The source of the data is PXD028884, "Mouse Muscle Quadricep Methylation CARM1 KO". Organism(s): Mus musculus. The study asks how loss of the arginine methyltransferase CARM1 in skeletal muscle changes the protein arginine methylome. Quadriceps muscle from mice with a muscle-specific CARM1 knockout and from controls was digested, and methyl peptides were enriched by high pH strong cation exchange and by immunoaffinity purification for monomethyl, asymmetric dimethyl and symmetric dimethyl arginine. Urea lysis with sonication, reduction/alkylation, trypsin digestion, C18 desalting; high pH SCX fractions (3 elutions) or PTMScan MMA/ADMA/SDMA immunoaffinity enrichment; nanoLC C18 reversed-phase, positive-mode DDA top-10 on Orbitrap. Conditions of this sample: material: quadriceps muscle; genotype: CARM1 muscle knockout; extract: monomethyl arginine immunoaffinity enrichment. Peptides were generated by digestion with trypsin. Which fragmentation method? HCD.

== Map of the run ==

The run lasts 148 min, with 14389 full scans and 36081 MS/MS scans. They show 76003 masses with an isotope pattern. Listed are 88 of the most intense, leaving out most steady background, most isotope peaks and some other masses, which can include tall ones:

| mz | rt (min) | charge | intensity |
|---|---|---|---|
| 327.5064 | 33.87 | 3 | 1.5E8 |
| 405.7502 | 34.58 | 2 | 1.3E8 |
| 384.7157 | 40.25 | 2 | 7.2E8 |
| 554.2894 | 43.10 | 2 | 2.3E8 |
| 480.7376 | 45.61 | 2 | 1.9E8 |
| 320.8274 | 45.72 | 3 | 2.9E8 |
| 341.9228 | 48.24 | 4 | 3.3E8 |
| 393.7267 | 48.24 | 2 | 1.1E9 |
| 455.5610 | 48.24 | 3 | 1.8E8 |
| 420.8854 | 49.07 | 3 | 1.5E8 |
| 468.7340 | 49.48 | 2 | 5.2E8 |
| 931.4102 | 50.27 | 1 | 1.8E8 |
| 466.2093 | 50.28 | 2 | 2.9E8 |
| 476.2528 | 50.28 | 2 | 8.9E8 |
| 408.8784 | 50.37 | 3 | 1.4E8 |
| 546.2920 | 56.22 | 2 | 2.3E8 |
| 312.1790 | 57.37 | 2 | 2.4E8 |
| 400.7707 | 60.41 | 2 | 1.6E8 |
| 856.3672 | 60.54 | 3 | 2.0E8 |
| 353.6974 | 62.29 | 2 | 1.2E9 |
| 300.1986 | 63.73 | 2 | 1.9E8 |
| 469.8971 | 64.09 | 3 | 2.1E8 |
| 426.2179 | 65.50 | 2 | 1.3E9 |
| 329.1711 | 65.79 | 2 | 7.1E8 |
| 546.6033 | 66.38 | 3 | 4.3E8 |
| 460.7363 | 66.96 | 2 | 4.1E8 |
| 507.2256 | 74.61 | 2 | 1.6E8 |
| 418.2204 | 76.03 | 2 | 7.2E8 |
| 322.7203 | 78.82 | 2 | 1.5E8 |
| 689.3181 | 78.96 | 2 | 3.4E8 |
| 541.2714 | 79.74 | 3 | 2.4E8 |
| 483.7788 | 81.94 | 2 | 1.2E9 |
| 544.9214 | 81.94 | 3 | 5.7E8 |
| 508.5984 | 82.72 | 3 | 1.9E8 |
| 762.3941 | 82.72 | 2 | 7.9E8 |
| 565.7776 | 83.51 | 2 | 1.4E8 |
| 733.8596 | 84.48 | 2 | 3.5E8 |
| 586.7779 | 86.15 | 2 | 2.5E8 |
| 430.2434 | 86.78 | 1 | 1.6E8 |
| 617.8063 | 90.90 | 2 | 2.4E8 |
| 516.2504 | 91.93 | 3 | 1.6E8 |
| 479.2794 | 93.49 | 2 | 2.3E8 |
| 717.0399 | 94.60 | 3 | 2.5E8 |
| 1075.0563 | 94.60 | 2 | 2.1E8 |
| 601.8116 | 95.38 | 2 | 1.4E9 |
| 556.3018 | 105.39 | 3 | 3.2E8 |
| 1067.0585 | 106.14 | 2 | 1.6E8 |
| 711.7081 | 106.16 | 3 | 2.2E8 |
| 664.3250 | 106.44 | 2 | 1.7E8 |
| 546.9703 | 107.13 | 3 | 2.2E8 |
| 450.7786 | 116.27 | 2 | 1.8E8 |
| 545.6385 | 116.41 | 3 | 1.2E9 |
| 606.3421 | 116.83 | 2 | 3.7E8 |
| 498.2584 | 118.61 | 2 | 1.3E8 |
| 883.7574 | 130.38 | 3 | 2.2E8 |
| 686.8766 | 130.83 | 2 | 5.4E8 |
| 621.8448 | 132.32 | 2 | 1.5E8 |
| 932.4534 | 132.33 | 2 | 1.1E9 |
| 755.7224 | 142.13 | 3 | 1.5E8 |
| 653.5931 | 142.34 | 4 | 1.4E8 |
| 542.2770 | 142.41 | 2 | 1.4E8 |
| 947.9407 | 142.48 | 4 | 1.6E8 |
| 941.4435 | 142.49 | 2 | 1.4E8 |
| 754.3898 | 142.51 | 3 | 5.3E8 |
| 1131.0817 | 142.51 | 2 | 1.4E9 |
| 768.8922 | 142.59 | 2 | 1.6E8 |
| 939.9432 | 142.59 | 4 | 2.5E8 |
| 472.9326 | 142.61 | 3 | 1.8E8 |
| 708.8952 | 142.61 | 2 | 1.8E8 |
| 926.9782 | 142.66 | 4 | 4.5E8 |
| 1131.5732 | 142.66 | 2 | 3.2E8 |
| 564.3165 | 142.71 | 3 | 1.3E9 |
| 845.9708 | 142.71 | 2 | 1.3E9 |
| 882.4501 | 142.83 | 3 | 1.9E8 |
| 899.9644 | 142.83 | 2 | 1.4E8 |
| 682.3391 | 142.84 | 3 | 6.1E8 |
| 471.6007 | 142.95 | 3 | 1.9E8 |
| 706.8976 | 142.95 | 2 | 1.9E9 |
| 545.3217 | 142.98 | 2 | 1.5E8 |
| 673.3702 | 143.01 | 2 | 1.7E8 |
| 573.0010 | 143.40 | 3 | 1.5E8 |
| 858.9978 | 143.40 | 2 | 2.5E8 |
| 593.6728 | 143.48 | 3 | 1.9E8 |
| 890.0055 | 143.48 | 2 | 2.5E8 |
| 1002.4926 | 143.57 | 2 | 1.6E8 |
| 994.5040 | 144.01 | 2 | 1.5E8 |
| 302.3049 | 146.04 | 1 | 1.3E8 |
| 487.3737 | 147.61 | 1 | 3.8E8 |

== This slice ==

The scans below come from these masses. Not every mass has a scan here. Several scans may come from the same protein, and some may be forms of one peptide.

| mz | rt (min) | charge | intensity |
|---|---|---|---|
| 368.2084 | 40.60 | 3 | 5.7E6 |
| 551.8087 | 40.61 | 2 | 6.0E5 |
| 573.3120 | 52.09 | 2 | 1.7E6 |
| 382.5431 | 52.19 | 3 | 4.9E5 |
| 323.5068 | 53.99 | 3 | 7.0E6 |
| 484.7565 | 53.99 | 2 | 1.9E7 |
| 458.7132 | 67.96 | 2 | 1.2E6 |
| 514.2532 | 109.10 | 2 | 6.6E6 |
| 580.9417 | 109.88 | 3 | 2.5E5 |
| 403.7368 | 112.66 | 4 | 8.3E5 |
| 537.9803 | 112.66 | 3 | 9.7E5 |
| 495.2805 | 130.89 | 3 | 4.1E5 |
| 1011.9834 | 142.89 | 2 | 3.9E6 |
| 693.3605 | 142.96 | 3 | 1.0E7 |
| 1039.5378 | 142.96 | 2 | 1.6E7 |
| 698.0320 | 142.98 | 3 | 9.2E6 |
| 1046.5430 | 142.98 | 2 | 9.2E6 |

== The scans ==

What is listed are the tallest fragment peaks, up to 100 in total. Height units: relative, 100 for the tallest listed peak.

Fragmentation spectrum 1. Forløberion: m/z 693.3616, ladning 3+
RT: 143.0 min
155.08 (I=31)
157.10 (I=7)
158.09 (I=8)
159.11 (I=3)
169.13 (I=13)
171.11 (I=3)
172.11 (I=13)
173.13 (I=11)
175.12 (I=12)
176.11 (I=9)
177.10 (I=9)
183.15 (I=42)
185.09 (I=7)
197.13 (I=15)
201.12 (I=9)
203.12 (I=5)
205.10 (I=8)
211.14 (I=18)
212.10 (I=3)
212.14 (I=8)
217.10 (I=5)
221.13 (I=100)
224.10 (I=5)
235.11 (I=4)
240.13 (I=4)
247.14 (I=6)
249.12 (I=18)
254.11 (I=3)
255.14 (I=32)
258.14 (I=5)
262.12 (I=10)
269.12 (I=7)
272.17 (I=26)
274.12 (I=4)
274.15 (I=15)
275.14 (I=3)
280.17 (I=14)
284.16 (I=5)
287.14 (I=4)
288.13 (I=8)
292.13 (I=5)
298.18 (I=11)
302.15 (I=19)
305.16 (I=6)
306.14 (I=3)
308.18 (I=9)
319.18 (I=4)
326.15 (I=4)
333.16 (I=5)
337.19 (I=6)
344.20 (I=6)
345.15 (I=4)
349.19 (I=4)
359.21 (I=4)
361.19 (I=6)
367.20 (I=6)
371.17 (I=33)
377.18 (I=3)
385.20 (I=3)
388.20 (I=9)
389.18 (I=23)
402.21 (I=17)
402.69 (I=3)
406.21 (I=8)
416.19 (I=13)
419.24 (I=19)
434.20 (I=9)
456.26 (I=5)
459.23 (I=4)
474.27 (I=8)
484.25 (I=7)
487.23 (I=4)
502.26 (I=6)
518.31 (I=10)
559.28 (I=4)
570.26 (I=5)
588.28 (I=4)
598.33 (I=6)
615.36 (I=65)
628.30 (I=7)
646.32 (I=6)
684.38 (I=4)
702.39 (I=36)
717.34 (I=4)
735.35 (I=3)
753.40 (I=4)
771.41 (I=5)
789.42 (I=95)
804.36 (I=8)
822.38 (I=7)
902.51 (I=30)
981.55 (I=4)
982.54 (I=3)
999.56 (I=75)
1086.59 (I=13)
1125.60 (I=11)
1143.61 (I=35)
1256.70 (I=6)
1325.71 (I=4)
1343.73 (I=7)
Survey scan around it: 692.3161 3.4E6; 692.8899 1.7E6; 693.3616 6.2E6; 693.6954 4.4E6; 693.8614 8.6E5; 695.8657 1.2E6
Assignment: TFGGAPGFSLGSPLSSPVFPR (confidence 99%)
Fragment annotation: 175.12: y(1) | 272.17: y(2) | 419.24: y(3) | 615.36: y(5) | 308.18: y(5)(2+) | 702.39: y(6) | 789.42: y(7) | 902.51: y(8) | 999.56: y(9) | 1086.59: y(10) | 1143.61: y(11) | 1256.70: y(12) | 1343.73: y(13) | 249.12: b(2) | 306.14: b(3) | 434.20: b(5) | 588.28: b(7) | 735.35: b(8) | 822.38: b(9) | 255.14: y(2)-NH3 | 402.21: y(3)-NH3 | 598.33: y(5)-NH3 | 684.38: y(6)-H2O | 771.41: y(7)-H2O | 981.55: y(9)-H2O | 982.54: y(9)-NH3 | 1125.60: y(11)-H2O | 1325.71: y(13)-H2O | 288.13: b(3)-H2O | 416.19: b(5)-H2O | 570.26: b(7)-H2O | 717.34: b(8)-H2O | 804.36: b(9)-H2O | 221.13: a(2) | 406.21: a(5) | 155.08: int(PG) | 157.10: int(SP-CO) | 169.13: int(PV-CO) | 171.11: int(LG) | 173.13: int(SL-CO) | 177.10: int(FG-CO) | 183.15: int(PL-CO) | 185.09: int(SP) | 197.13: int(PV) | 201.12: int(SL) | 205.10: int(FG) | 211.14: int(PL) | 217.10: int(FS-H2O) | 235.11: int(FS) | 240.13: int(SLG-H2O) | 247.14: int(VF) | 258.14: int(SLG) | 262.12: int(FGG) | 274.12: int(GFS-H2O) | 280.17: int(SPL-H2O) | 284.16: int(SPV) | 292.13: int(GFS) | 298.18: int(SPL) | 302.15: int(PGF) | 333.16: int(FGGA) | 389.18: int(PGFS) | 502.26: int(PGFSL) | 559.28: int(PGFSLG)

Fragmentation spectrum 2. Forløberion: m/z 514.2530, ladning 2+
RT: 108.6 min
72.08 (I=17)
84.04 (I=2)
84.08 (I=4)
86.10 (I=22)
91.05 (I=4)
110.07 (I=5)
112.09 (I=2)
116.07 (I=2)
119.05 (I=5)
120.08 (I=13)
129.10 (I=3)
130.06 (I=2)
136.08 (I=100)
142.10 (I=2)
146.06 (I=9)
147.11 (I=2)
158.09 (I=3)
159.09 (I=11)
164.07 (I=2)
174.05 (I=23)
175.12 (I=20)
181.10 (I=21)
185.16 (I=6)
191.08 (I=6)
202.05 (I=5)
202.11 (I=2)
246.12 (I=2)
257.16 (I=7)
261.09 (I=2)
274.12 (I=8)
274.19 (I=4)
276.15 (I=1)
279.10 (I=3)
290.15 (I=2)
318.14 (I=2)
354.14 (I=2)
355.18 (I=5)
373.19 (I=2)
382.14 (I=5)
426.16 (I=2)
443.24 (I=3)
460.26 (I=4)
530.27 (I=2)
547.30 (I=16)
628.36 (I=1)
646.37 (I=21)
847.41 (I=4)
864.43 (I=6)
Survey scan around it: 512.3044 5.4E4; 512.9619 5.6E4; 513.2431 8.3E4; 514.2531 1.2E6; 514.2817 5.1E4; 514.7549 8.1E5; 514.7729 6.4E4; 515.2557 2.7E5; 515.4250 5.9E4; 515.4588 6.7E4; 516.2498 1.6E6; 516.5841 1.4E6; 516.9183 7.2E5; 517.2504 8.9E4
Assignment: YMSIRSDR (confidence 85%); alternatively something else (confidence 15%)
Fragment annotation: 175.12: y(1) | 290.15: y(2) | 646.37: y(5) | 864.43: y(7) | 382.14: b(3) | 158.09: y(1)-NH3 | 628.36: y(5)-H2O | 847.41: y(7)-NH3 | 354.14: a(3) | 86.10: L/I immonium | 112.09: R-NH3 immonium | 136.08: Y immonium

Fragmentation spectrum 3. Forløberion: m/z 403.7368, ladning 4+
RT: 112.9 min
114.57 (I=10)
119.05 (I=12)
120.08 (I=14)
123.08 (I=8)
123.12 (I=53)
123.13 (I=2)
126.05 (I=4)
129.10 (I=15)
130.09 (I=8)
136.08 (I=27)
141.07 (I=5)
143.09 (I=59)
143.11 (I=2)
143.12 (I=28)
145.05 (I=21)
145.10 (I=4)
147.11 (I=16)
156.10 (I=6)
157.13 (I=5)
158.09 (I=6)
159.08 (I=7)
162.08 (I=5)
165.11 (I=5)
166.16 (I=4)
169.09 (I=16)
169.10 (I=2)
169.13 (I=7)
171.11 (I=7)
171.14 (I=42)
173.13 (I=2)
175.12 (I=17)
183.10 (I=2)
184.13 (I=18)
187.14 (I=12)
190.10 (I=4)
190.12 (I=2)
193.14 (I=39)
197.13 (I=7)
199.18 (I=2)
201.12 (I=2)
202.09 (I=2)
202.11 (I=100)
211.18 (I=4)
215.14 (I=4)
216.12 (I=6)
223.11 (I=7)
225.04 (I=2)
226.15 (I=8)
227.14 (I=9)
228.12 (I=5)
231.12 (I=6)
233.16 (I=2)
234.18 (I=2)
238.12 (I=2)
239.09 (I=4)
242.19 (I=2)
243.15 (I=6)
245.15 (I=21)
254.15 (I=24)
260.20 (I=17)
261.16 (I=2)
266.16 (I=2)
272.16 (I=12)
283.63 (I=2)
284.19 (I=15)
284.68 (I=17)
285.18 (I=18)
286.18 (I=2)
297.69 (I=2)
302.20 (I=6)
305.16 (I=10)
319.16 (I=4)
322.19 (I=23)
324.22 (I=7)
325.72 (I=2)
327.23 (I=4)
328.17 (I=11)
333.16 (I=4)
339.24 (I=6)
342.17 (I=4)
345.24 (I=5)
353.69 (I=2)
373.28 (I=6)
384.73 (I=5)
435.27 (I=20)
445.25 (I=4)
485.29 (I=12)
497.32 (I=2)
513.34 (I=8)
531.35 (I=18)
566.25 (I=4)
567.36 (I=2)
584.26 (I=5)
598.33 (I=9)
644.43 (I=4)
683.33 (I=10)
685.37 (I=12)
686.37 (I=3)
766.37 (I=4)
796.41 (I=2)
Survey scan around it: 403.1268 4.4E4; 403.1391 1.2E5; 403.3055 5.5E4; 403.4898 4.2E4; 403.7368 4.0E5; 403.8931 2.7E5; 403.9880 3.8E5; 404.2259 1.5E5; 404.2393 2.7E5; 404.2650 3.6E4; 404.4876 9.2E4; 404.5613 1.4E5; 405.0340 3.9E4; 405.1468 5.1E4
Assignment: KHGC[Carbamidomethyl]TVLTALGTILK (confidence 90%)
Fragment annotation: 147.11: y(1) | 260.20: y(2) | 373.28: y(3) | 187.14: y(3)(2+) | 531.35: y(5) | 644.43: y(6) | 266.16: b(2) | 584.26: b(5) | 683.33: b(6) | 342.17: b(6)(2+) | 796.41: b(7) | 129.10: y(1)-H2O | 130.09: y(1)-NH3 | 242.19: y(2)-H2O | 513.34: y(5)-H2O | 566.25: b(5)-H2O | 283.63: b(5)-H2O(2+) | 333.16: b(6)-H2O(2+)

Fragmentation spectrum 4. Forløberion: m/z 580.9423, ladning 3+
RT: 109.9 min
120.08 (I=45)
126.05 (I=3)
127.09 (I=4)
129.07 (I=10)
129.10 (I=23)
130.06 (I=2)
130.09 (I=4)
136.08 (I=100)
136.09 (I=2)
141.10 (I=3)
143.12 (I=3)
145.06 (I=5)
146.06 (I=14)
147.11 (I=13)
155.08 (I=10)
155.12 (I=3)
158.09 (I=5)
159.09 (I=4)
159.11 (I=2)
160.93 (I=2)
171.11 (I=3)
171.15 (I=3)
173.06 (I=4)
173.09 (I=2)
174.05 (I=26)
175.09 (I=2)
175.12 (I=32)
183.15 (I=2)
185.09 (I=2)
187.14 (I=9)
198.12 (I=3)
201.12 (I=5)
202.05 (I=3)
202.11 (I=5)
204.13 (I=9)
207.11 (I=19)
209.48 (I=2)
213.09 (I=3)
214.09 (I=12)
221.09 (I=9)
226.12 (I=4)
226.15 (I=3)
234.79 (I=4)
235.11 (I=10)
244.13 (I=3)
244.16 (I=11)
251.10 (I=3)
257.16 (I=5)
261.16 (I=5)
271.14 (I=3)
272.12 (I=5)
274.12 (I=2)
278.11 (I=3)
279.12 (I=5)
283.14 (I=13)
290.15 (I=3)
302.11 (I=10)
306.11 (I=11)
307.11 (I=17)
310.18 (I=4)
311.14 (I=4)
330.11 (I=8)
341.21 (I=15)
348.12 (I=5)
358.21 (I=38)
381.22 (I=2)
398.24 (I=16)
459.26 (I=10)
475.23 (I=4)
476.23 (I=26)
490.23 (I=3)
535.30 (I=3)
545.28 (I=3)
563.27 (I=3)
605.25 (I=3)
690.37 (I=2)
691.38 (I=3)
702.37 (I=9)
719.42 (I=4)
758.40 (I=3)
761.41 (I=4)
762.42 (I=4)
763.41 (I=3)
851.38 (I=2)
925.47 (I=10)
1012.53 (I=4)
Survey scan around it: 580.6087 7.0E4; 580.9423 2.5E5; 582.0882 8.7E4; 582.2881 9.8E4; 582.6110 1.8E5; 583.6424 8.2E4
Assignment: DGVYFM[Oxidation]YEALHGPPK as its M+1 isotope (confidence 90%)
Fragment annotation: 147.11: y(1) | 244.16: y(2) | 341.21: y(3) | 171.11: y(3)(2+) | 398.24: y(4) | 535.30: y(5) | 719.42: y(7) | 490.23: y(12)(3+) | 173.06: b(2) | 272.12: b(3) | 129.10: y(1)-H2O | 130.09: y(1)-NH3 | 226.15: y(2)-H2O | 381.22: y(4)-NH3 | 145.06: a(2) | 244.13: a(3) | 120.08: F immonium | 136.08: Y immonium

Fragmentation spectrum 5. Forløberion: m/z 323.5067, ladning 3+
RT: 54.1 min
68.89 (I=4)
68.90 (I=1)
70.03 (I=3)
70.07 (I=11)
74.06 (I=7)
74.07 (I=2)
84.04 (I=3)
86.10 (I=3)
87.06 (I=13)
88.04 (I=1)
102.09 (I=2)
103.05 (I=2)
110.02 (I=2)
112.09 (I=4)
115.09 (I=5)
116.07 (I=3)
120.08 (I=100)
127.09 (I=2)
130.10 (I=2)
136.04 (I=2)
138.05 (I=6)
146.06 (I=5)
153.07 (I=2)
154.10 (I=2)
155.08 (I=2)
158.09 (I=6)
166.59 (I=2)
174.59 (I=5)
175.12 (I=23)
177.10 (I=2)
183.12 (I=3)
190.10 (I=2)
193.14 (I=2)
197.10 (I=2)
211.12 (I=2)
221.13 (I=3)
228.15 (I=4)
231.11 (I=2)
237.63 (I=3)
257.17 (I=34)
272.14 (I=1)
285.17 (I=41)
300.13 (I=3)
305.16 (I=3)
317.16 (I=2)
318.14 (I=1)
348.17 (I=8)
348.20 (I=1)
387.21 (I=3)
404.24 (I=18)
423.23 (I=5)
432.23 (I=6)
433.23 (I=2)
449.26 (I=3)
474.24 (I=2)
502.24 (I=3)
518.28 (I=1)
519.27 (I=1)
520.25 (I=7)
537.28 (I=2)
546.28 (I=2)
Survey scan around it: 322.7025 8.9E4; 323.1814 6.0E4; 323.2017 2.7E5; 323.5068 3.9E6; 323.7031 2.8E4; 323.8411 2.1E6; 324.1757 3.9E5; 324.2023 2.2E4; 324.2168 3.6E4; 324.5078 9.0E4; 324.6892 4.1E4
Assignment: R[Methyl]GGFNTFR (confidence 90%)
Fragment annotation: 175.12: y(1) | 423.23: y(3) | 537.28: y(4) | 228.15: b(2) | 285.17: b(3) | 432.23: b(4) | 546.28: b(5) | 158.09: y(1)-NH3 | 305.16: y(2)-NH3 | 519.27: y(4)-H2O | 520.25: y(4)-NH3 | 211.12: b(2)-NH3 | 257.17: a(3) | 404.24: a(4) | 518.28: a(5) | 74.06: T immonium | 87.06: N immonium | 112.09: R-NH3 immonium | 120.08: F immonium

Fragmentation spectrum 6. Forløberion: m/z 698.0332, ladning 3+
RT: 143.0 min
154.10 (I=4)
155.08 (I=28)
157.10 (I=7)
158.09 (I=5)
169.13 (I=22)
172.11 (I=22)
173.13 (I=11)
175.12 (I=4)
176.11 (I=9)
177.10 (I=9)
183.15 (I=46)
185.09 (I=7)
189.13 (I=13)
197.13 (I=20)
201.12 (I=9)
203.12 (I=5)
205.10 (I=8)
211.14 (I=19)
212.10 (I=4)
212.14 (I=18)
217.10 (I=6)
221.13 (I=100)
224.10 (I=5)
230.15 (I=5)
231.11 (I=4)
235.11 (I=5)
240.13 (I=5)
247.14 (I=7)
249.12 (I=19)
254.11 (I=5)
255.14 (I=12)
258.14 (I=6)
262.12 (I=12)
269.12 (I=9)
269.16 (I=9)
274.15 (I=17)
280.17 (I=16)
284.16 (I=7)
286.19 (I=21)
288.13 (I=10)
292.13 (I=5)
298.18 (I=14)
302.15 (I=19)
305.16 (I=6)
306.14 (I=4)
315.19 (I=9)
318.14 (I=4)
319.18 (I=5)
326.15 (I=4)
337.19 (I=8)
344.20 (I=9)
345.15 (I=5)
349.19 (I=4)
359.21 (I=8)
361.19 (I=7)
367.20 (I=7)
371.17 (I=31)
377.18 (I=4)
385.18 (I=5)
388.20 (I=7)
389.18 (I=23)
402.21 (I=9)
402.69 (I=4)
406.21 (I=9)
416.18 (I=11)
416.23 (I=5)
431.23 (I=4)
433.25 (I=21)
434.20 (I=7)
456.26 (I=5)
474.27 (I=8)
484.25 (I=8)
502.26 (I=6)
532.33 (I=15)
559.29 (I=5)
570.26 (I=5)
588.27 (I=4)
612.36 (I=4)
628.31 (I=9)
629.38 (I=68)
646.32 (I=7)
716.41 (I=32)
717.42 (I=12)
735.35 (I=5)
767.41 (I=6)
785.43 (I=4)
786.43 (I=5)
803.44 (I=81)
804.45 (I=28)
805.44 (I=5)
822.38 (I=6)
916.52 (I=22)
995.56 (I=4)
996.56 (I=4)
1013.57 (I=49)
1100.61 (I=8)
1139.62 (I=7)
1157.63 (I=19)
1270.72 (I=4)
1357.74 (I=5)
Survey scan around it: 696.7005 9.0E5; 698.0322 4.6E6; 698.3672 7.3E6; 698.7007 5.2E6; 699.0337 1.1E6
Against scan 1, the neutral mass is about 14.01 Da heavier. The peaks in common include that scan's b(2), b(5), b(7), b(8) and b(9). Shifted by that mass, divided by the ion's charge: that scan's y(1) to 189.13, y(2) to 286.19, y(3) to 433.25, y(5) to 629.38, y(5)(2+) to 315.19.
Assignment: TFGGAPGFSLGSPLSSPVFPR[Methyl] (confidence 90%)
Fragment annotation: 189.13: y(1) | 286.19: y(2) | 433.25: y(3) | 532.33: y(4) | 629.38: y(5) | 315.19: y(5)(2+) | 716.41: y(6) | 803.44: y(7) | 916.52: y(8) | 1013.57: y(9) | 1100.61: y(10) | 1157.63: y(11) | 1270.72: y(12) | 1357.74: y(13) | 249.12: b(2) | 434.20: b(5) | 588.27: b(7) | 735.35: b(8) | 822.38: b(9) | 172.11: y(1)-NH3 | 269.16: y(2)-NH3 | 416.23: y(3)-NH3 | 785.43: y(7)-H2O | 995.56: y(9)-H2O | 1139.62: y(11)-H2O | 231.11: b(2)-H2O | 288.13: b(3)-H2O | 345.15: b(4)-H2O | 221.13: a(2) | 406.21: a(5) | 155.08: int(PG) | 157.10: int(SP-CO) | 169.13: int(PV-CO) | 173.13: int(SL-CO) | 177.10: int(FG-CO) | 183.15: int(PL-CO) | 185.09: int(SP) | 197.13: int(PV) | 201.12: int(SL) | 205.10: int(FG) | 211.14: int(PL) | 217.10: int(FS-H2O) | 235.11: int(FS) | 240.13: int(SLG-H2O) | 247.14: int(VF) | 258.14: int(SLG) | 262.12: int(FGG) | 280.17: int(SPL-H2O) | 284.16: int(SPV) | 292.13: int(GFS) | 298.18: int(SPL) | 302.15: int(PGF) | 344.20: int(PVF) | 389.18: int(PGFS) | 431.23: int(SPVF) | 502.26: int(PGFSL) | 559.29: int(PGFSLG) | 996.56: y(9)-H2O iso1

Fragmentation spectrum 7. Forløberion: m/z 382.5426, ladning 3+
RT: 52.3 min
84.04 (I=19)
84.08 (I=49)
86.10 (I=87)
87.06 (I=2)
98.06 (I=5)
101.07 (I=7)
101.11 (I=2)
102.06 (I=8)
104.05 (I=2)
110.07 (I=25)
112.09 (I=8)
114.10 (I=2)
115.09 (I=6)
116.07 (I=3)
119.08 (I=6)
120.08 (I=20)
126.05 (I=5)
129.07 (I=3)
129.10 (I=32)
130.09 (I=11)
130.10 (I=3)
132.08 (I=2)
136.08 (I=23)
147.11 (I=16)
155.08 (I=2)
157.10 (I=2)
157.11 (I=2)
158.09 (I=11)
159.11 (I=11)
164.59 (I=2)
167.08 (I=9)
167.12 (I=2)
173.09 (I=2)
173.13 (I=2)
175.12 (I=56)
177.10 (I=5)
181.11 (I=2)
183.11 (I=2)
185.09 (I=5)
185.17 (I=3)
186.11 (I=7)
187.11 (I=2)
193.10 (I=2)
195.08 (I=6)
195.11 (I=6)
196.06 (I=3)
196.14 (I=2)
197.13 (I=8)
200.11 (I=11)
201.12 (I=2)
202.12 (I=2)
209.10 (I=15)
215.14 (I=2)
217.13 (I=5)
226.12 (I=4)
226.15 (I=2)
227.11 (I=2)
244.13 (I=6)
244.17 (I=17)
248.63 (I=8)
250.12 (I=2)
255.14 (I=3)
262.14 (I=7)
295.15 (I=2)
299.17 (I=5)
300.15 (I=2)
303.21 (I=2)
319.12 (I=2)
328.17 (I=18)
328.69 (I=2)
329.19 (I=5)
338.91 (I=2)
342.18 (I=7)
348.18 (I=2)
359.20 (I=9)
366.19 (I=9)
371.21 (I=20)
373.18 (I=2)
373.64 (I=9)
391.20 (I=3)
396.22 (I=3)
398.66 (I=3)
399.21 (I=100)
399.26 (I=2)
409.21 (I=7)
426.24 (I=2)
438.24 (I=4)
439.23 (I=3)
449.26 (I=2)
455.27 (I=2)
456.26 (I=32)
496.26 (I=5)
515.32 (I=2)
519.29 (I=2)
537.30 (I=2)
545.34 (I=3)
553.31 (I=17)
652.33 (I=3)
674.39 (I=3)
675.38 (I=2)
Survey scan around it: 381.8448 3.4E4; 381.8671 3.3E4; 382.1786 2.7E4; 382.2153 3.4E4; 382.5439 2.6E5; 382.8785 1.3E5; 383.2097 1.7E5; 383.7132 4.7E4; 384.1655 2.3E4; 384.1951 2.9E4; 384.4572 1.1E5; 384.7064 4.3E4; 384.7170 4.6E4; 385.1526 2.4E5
Assignment: [Carbamidomethyl]-GRGAPPPPPSR (confidence 50%); alternatively something else (confidence 50%)
Fragment annotation: 175.12: y(1) | 359.20: y(3) | 456.26: y(4) | 553.31: y(5) | 328.17: b(3) | 164.59: b(3)(2+) | 399.21: b(4) | 200.11: b(4)(2+) | 496.26: b(5) | 248.63: b(5)(2+) | 157.11: y(1)-H2O | 158.09: y(1)-NH3 | 342.18: y(3)-NH3 | 438.24: y(4)-H2O | 439.23: y(4)-NH3 | 87.06: a(1) | 371.21: a(4) | 226.12: int(GAP) | 112.09: R-NH3 immonium

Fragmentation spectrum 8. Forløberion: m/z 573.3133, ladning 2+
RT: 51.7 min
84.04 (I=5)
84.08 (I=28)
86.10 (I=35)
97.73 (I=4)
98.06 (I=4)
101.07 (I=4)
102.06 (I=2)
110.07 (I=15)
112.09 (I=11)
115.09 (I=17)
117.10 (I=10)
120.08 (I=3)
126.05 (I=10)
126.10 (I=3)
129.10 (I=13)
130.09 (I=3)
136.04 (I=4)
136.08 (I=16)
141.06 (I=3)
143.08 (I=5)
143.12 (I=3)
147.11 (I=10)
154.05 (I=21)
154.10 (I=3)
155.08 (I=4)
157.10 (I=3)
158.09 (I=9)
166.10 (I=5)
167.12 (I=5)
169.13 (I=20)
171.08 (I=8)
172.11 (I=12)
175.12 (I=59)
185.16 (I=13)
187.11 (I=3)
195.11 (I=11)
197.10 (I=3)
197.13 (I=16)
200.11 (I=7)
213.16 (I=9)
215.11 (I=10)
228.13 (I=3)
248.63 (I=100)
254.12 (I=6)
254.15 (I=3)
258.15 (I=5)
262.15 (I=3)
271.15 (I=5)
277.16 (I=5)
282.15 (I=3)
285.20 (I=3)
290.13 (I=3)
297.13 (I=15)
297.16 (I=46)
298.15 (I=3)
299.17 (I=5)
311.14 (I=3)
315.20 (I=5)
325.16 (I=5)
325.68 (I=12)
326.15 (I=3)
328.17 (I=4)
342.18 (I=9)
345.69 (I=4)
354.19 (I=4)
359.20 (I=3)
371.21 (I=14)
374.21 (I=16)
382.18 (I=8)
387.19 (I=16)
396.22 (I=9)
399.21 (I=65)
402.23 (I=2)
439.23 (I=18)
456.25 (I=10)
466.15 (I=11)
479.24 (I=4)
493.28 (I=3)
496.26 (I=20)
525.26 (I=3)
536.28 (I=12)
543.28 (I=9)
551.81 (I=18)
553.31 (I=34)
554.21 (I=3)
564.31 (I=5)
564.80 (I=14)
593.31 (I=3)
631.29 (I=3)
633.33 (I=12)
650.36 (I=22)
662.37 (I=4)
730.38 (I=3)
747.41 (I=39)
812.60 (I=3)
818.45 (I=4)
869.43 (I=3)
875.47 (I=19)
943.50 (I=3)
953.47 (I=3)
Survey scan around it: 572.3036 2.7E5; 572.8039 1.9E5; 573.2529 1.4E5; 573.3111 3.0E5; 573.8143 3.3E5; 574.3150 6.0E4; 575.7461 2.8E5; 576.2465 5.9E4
Assignment: [Carbamidomethyl]-GRGAPPPPPSR (confidence 75%); alternatively something else (confidence 25%)
Fragment annotation: 175.12: y(1) | 262.15: y(2) | 359.20: y(3) | 456.25: y(4) | 553.31: y(5) | 277.16: y(5)(2+) | 650.36: y(6) | 325.68: y(6)(2+) | 747.41: y(7) | 374.21: y(7)(2+) | 818.45: y(8) | 875.47: y(9) | 271.15: b(2) | 328.17: b(3) | 399.21: b(4) | 496.26: b(5) | 248.63: b(5)(2+) | 593.31: b(6) | 297.16: b(6)(2+) | 345.69: b(7)(2+) | 158.09: y(1)-NH3 | 342.18: y(3)-NH3 | 439.23: y(4)-NH3 | 536.28: y(5)-NH3 | 633.33: y(6)-NH3 | 730.38: y(7)-NH3 | 254.12: b(2)-NH3 | 311.14: b(3)-NH3 | 382.18: b(4)-NH3 | 479.24: b(5)-NH3 | 371.21: a(4) | 564.31: p-H2O(2+) | 564.80: p-NH3(2+) | 167.12: int(PP-CO) | 195.11: int(PP) | 112.09: R-NH3 immonium

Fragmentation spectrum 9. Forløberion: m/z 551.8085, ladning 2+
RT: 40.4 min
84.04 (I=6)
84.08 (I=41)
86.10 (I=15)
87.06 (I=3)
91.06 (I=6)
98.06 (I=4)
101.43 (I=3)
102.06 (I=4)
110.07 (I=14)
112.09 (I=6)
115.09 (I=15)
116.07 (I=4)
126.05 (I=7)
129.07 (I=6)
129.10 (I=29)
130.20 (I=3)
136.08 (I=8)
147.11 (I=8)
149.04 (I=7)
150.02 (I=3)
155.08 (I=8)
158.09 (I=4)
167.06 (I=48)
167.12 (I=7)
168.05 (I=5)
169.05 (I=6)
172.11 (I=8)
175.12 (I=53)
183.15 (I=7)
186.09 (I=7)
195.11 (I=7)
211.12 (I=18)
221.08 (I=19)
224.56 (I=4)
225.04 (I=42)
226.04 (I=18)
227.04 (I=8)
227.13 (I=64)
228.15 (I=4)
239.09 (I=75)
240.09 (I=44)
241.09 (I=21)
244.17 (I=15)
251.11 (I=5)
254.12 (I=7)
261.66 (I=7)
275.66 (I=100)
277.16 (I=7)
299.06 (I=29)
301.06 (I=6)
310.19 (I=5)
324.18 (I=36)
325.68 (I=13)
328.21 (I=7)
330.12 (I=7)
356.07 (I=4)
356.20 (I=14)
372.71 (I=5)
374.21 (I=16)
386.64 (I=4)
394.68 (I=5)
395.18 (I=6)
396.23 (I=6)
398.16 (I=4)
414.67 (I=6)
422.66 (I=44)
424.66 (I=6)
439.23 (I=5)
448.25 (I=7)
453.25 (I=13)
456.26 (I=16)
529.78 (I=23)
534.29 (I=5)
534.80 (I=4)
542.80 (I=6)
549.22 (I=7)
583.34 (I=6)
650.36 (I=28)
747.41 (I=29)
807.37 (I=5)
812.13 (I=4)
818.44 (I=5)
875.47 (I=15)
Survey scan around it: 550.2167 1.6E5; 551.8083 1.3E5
Assignment: GR[Methyl]GAPPPPPSR (confidence 90%)
Fragment annotation: 175.12: y(1) | 456.26: y(4) | 277.16: y(5)(2+) | 650.36: y(6) | 325.68: y(6)(2+) | 747.41: y(7) | 374.21: y(7)(2+) | 818.44: y(8) | 875.47: y(9) | 228.15: b(2) | 356.20: b(4) | 453.25: b(5) | 227.13: b(5)(2+) | 275.66: b(6)(2+) | 324.18: b(7)(2+) | 372.71: b(8)(2+) | 158.09: y(1)-NH3 | 439.23: y(4)-NH3 | 211.12: b(2)-NH3 | 328.21: a(4) | 542.80: p-H2O(2+) | 112.09: R-NH3 immonium

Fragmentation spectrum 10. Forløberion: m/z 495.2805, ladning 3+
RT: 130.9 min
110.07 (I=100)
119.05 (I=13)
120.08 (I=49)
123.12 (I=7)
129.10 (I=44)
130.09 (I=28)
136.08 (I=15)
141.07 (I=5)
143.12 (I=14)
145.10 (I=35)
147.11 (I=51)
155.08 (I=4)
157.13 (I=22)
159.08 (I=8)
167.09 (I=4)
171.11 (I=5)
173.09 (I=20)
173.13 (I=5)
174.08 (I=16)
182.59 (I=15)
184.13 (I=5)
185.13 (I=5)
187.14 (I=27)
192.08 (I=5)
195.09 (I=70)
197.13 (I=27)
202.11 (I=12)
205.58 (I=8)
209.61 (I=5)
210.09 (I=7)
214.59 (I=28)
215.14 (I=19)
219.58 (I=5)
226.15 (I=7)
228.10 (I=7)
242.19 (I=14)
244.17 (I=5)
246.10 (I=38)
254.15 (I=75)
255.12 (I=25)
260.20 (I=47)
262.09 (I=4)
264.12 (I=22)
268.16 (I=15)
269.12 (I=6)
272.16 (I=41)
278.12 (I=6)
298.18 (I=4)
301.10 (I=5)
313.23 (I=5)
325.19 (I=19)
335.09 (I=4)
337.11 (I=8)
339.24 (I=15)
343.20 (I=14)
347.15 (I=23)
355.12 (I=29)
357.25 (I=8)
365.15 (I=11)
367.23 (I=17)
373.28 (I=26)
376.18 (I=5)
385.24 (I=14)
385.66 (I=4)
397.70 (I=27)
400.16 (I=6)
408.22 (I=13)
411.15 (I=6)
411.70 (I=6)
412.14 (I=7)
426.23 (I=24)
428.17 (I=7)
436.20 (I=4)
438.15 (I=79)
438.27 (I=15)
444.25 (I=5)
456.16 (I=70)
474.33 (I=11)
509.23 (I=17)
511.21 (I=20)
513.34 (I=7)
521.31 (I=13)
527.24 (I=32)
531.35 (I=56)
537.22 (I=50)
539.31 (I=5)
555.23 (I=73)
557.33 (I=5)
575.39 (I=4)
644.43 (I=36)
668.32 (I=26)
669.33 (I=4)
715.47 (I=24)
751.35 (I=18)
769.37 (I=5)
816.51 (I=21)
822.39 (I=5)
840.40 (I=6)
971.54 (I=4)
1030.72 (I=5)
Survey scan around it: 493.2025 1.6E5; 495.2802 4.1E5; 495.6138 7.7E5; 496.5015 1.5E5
Compared with scan 3, this peptide measures about 128.10 Da lighter. Recurring here: that scan's y(1), y(2), y(3), y(3)(2+), y(5) and y(6). Shifted by that mass, divided by the ion's charge: scan 3's b(5) to 456.16 (b(4) here), b(6) to 555.23 (b(5) here), b(6)(2+) to 278.12 (b(5)(2+) here), b(7) to 668.32 (b(6) here).
Assignment: HGC[Carbamidomethyl]TVLTALGTILK (confidence 99%)
Fragment annotation: 147.11: y(1) | 260.20: y(2) | 373.28: y(3) | 187.14: y(3)(2+) | 474.33: y(4) | 531.35: y(5) | 644.43: y(6) | 715.47: y(7) | 816.51: y(8) | 195.09: b(2) | 355.12: b(3) | 456.16: b(4) | 555.23: b(5) | 278.12: b(5)(2+) | 668.32: b(6) | 769.37: b(7) | 840.40: b(8) | 129.10: y(1)-H2O | 130.09: y(1)-NH3 | 242.19: y(2)-H2O | 513.34: y(5)-H2O | 337.11: b(3)-H2O | 438.15: b(4)-H2O | 219.58: b(4)-H2O(2+) | 537.22: b(5)-H2O | 269.12: b(5)-H2O(2+) | 751.35: b(7)-H2O | 376.18: b(7)-H2O(2+) | 822.39: b(8)-H2O | 411.70: b(8)-H2O(2+) | 167.09: a(2) | 428.17: a(4) | 527.24: a(5) | 141.07: int(GT-H2O) | 143.12: int(LG-CO) | 145.10: int(TA-CO) | 155.08: int(TA-H2O) | 157.13: int(AL-CO) | 159.08: int(GT) | 171.11: int(LG) | 173.09: int(TA) | 185.13: int(AL) | 197.13: int(LT-H2O) | 215.14: int(LT) | 254.15: int(LGT-H2O) | 262.09: int(C[Carbamidomethyl]T) | 272.16: int(LGT) | 343.20: int(TALG) | 385.24: int(VLTA) | 110.07: H immonium

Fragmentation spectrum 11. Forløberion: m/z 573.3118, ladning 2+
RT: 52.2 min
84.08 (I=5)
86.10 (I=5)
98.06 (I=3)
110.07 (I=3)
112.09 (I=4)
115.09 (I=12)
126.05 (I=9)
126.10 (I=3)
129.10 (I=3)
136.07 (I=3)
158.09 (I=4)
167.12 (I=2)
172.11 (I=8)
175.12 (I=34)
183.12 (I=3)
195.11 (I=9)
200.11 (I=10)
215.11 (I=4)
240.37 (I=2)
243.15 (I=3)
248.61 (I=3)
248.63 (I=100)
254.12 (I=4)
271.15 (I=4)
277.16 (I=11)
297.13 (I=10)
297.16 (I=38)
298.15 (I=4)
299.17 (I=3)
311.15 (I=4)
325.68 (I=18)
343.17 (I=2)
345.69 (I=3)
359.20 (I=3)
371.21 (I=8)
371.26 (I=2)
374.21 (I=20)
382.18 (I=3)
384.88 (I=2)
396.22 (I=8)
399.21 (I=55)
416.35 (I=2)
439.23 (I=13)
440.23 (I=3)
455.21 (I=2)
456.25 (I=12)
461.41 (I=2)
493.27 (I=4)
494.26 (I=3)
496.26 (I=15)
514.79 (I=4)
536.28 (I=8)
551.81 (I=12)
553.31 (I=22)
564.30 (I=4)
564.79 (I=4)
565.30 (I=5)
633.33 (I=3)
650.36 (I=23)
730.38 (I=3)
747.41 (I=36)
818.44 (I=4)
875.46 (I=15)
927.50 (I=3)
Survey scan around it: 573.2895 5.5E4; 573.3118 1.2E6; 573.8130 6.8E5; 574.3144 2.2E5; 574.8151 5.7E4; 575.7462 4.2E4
Relative to scan 9, the neutral mass is about 43.01 Da heavier. Shared peaks include scan 9's y(1), y(4), y(5)(2+), y(6), y(6)(2+), y(7), y(7)(2+) and y(8). Shifted by that mass, divided by the ion's charge: scan 9's b(2) to 271.15, b(4) to 399.21, b(5) to 496.26, b(5)(2+) to 248.63, b(6)(2+) to 297.16.
Assignment: [Carbamidomethyl]-GRGAPPPPPSR (confidence 75%); alternatively something else (confidence 25%)
Fragment annotation: 175.12: y(1) | 359.20: y(3) | 456.25: y(4) | 553.31: y(5) | 277.16: y(5)(2+) | 650.36: y(6) | 325.68: y(6)(2+) | 747.41: y(7) | 374.21: y(7)(2+) | 818.44: y(8) | 271.15: b(2) | 399.21: b(4) | 496.26: b(5) | 248.63: b(5)(2+) | 297.16: b(6)(2+) | 345.69: b(7)(2+) | 158.09: y(1)-NH3 | 439.23: y(4)-NH3 | 536.28: y(5)-NH3 | 730.38: y(7)-NH3 | 254.12: b(2)-NH3 | 311.15: b(3)-NH3 | 382.18: b(4)-NH3 | 243.15: a(2) | 371.21: a(4) | 564.30: p-H2O(2+) | 564.79: p-NH3(2+) | 167.12: int(PP-CO) | 195.11: int(PP) | 112.09: R-NH3 immonium | 565.30: p-NH3(2+) iso1

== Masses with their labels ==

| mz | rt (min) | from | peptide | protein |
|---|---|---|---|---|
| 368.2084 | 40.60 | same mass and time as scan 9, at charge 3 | GR[Methyl]GAPPPPPSR | Wasl |
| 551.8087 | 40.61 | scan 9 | GR[Methyl]GAPPPPPSR | Wasl |
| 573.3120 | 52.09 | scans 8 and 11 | [Carbamidomethyl]-GRGAPPPPPSR (uncertain) | Wasl, if the peptide is right |
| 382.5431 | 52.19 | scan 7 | [Carbamidomethyl]-GRGAPPPPPSR (uncertain) | Wasl, if the peptide is right |
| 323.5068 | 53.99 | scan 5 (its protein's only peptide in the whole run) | R[Methyl]GGFNTFR | Ddx5 (rests on one peptide) |
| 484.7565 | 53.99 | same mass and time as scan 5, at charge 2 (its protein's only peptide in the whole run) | R[Methyl]GGFNTFR | Ddx5 (rests on one peptide) |
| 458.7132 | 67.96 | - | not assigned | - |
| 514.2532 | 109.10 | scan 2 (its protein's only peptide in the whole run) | YMSIRSDR | Efemp1 (rests on one peptide) |
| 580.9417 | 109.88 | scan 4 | DGVYFM[Oxidation]YEALHGPPK as its M+1 isotope | Adss1 |
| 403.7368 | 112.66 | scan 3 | KHGC[Carbamidomethyl]TVLTALGTILK | Mb |
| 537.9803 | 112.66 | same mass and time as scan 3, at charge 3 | KHGC[Carbamidomethyl]TVLTALGTILK | Mb |
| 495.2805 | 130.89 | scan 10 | HGC[Carbamidomethyl]TVLTALGTILK | Mb |
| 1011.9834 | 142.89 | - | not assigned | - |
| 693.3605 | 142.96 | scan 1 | TFGGAPGFSLGSPLSSPVFPR | Des |
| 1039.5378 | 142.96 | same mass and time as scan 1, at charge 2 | TFGGAPGFSLGSPLSSPVFPR | Des |
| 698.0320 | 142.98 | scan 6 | TFGGAPGFSLGSPLSSPVFPR[Methyl] | Des |
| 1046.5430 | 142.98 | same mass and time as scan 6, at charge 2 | TFGGAPGFSLGSPLSSPVFPR[Methyl] | Des |

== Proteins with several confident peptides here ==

- Scans 3 and 10: 2 peptides of Myoglobin (Mb, P04247). These scans cover residues 64-78 of its 154 residues.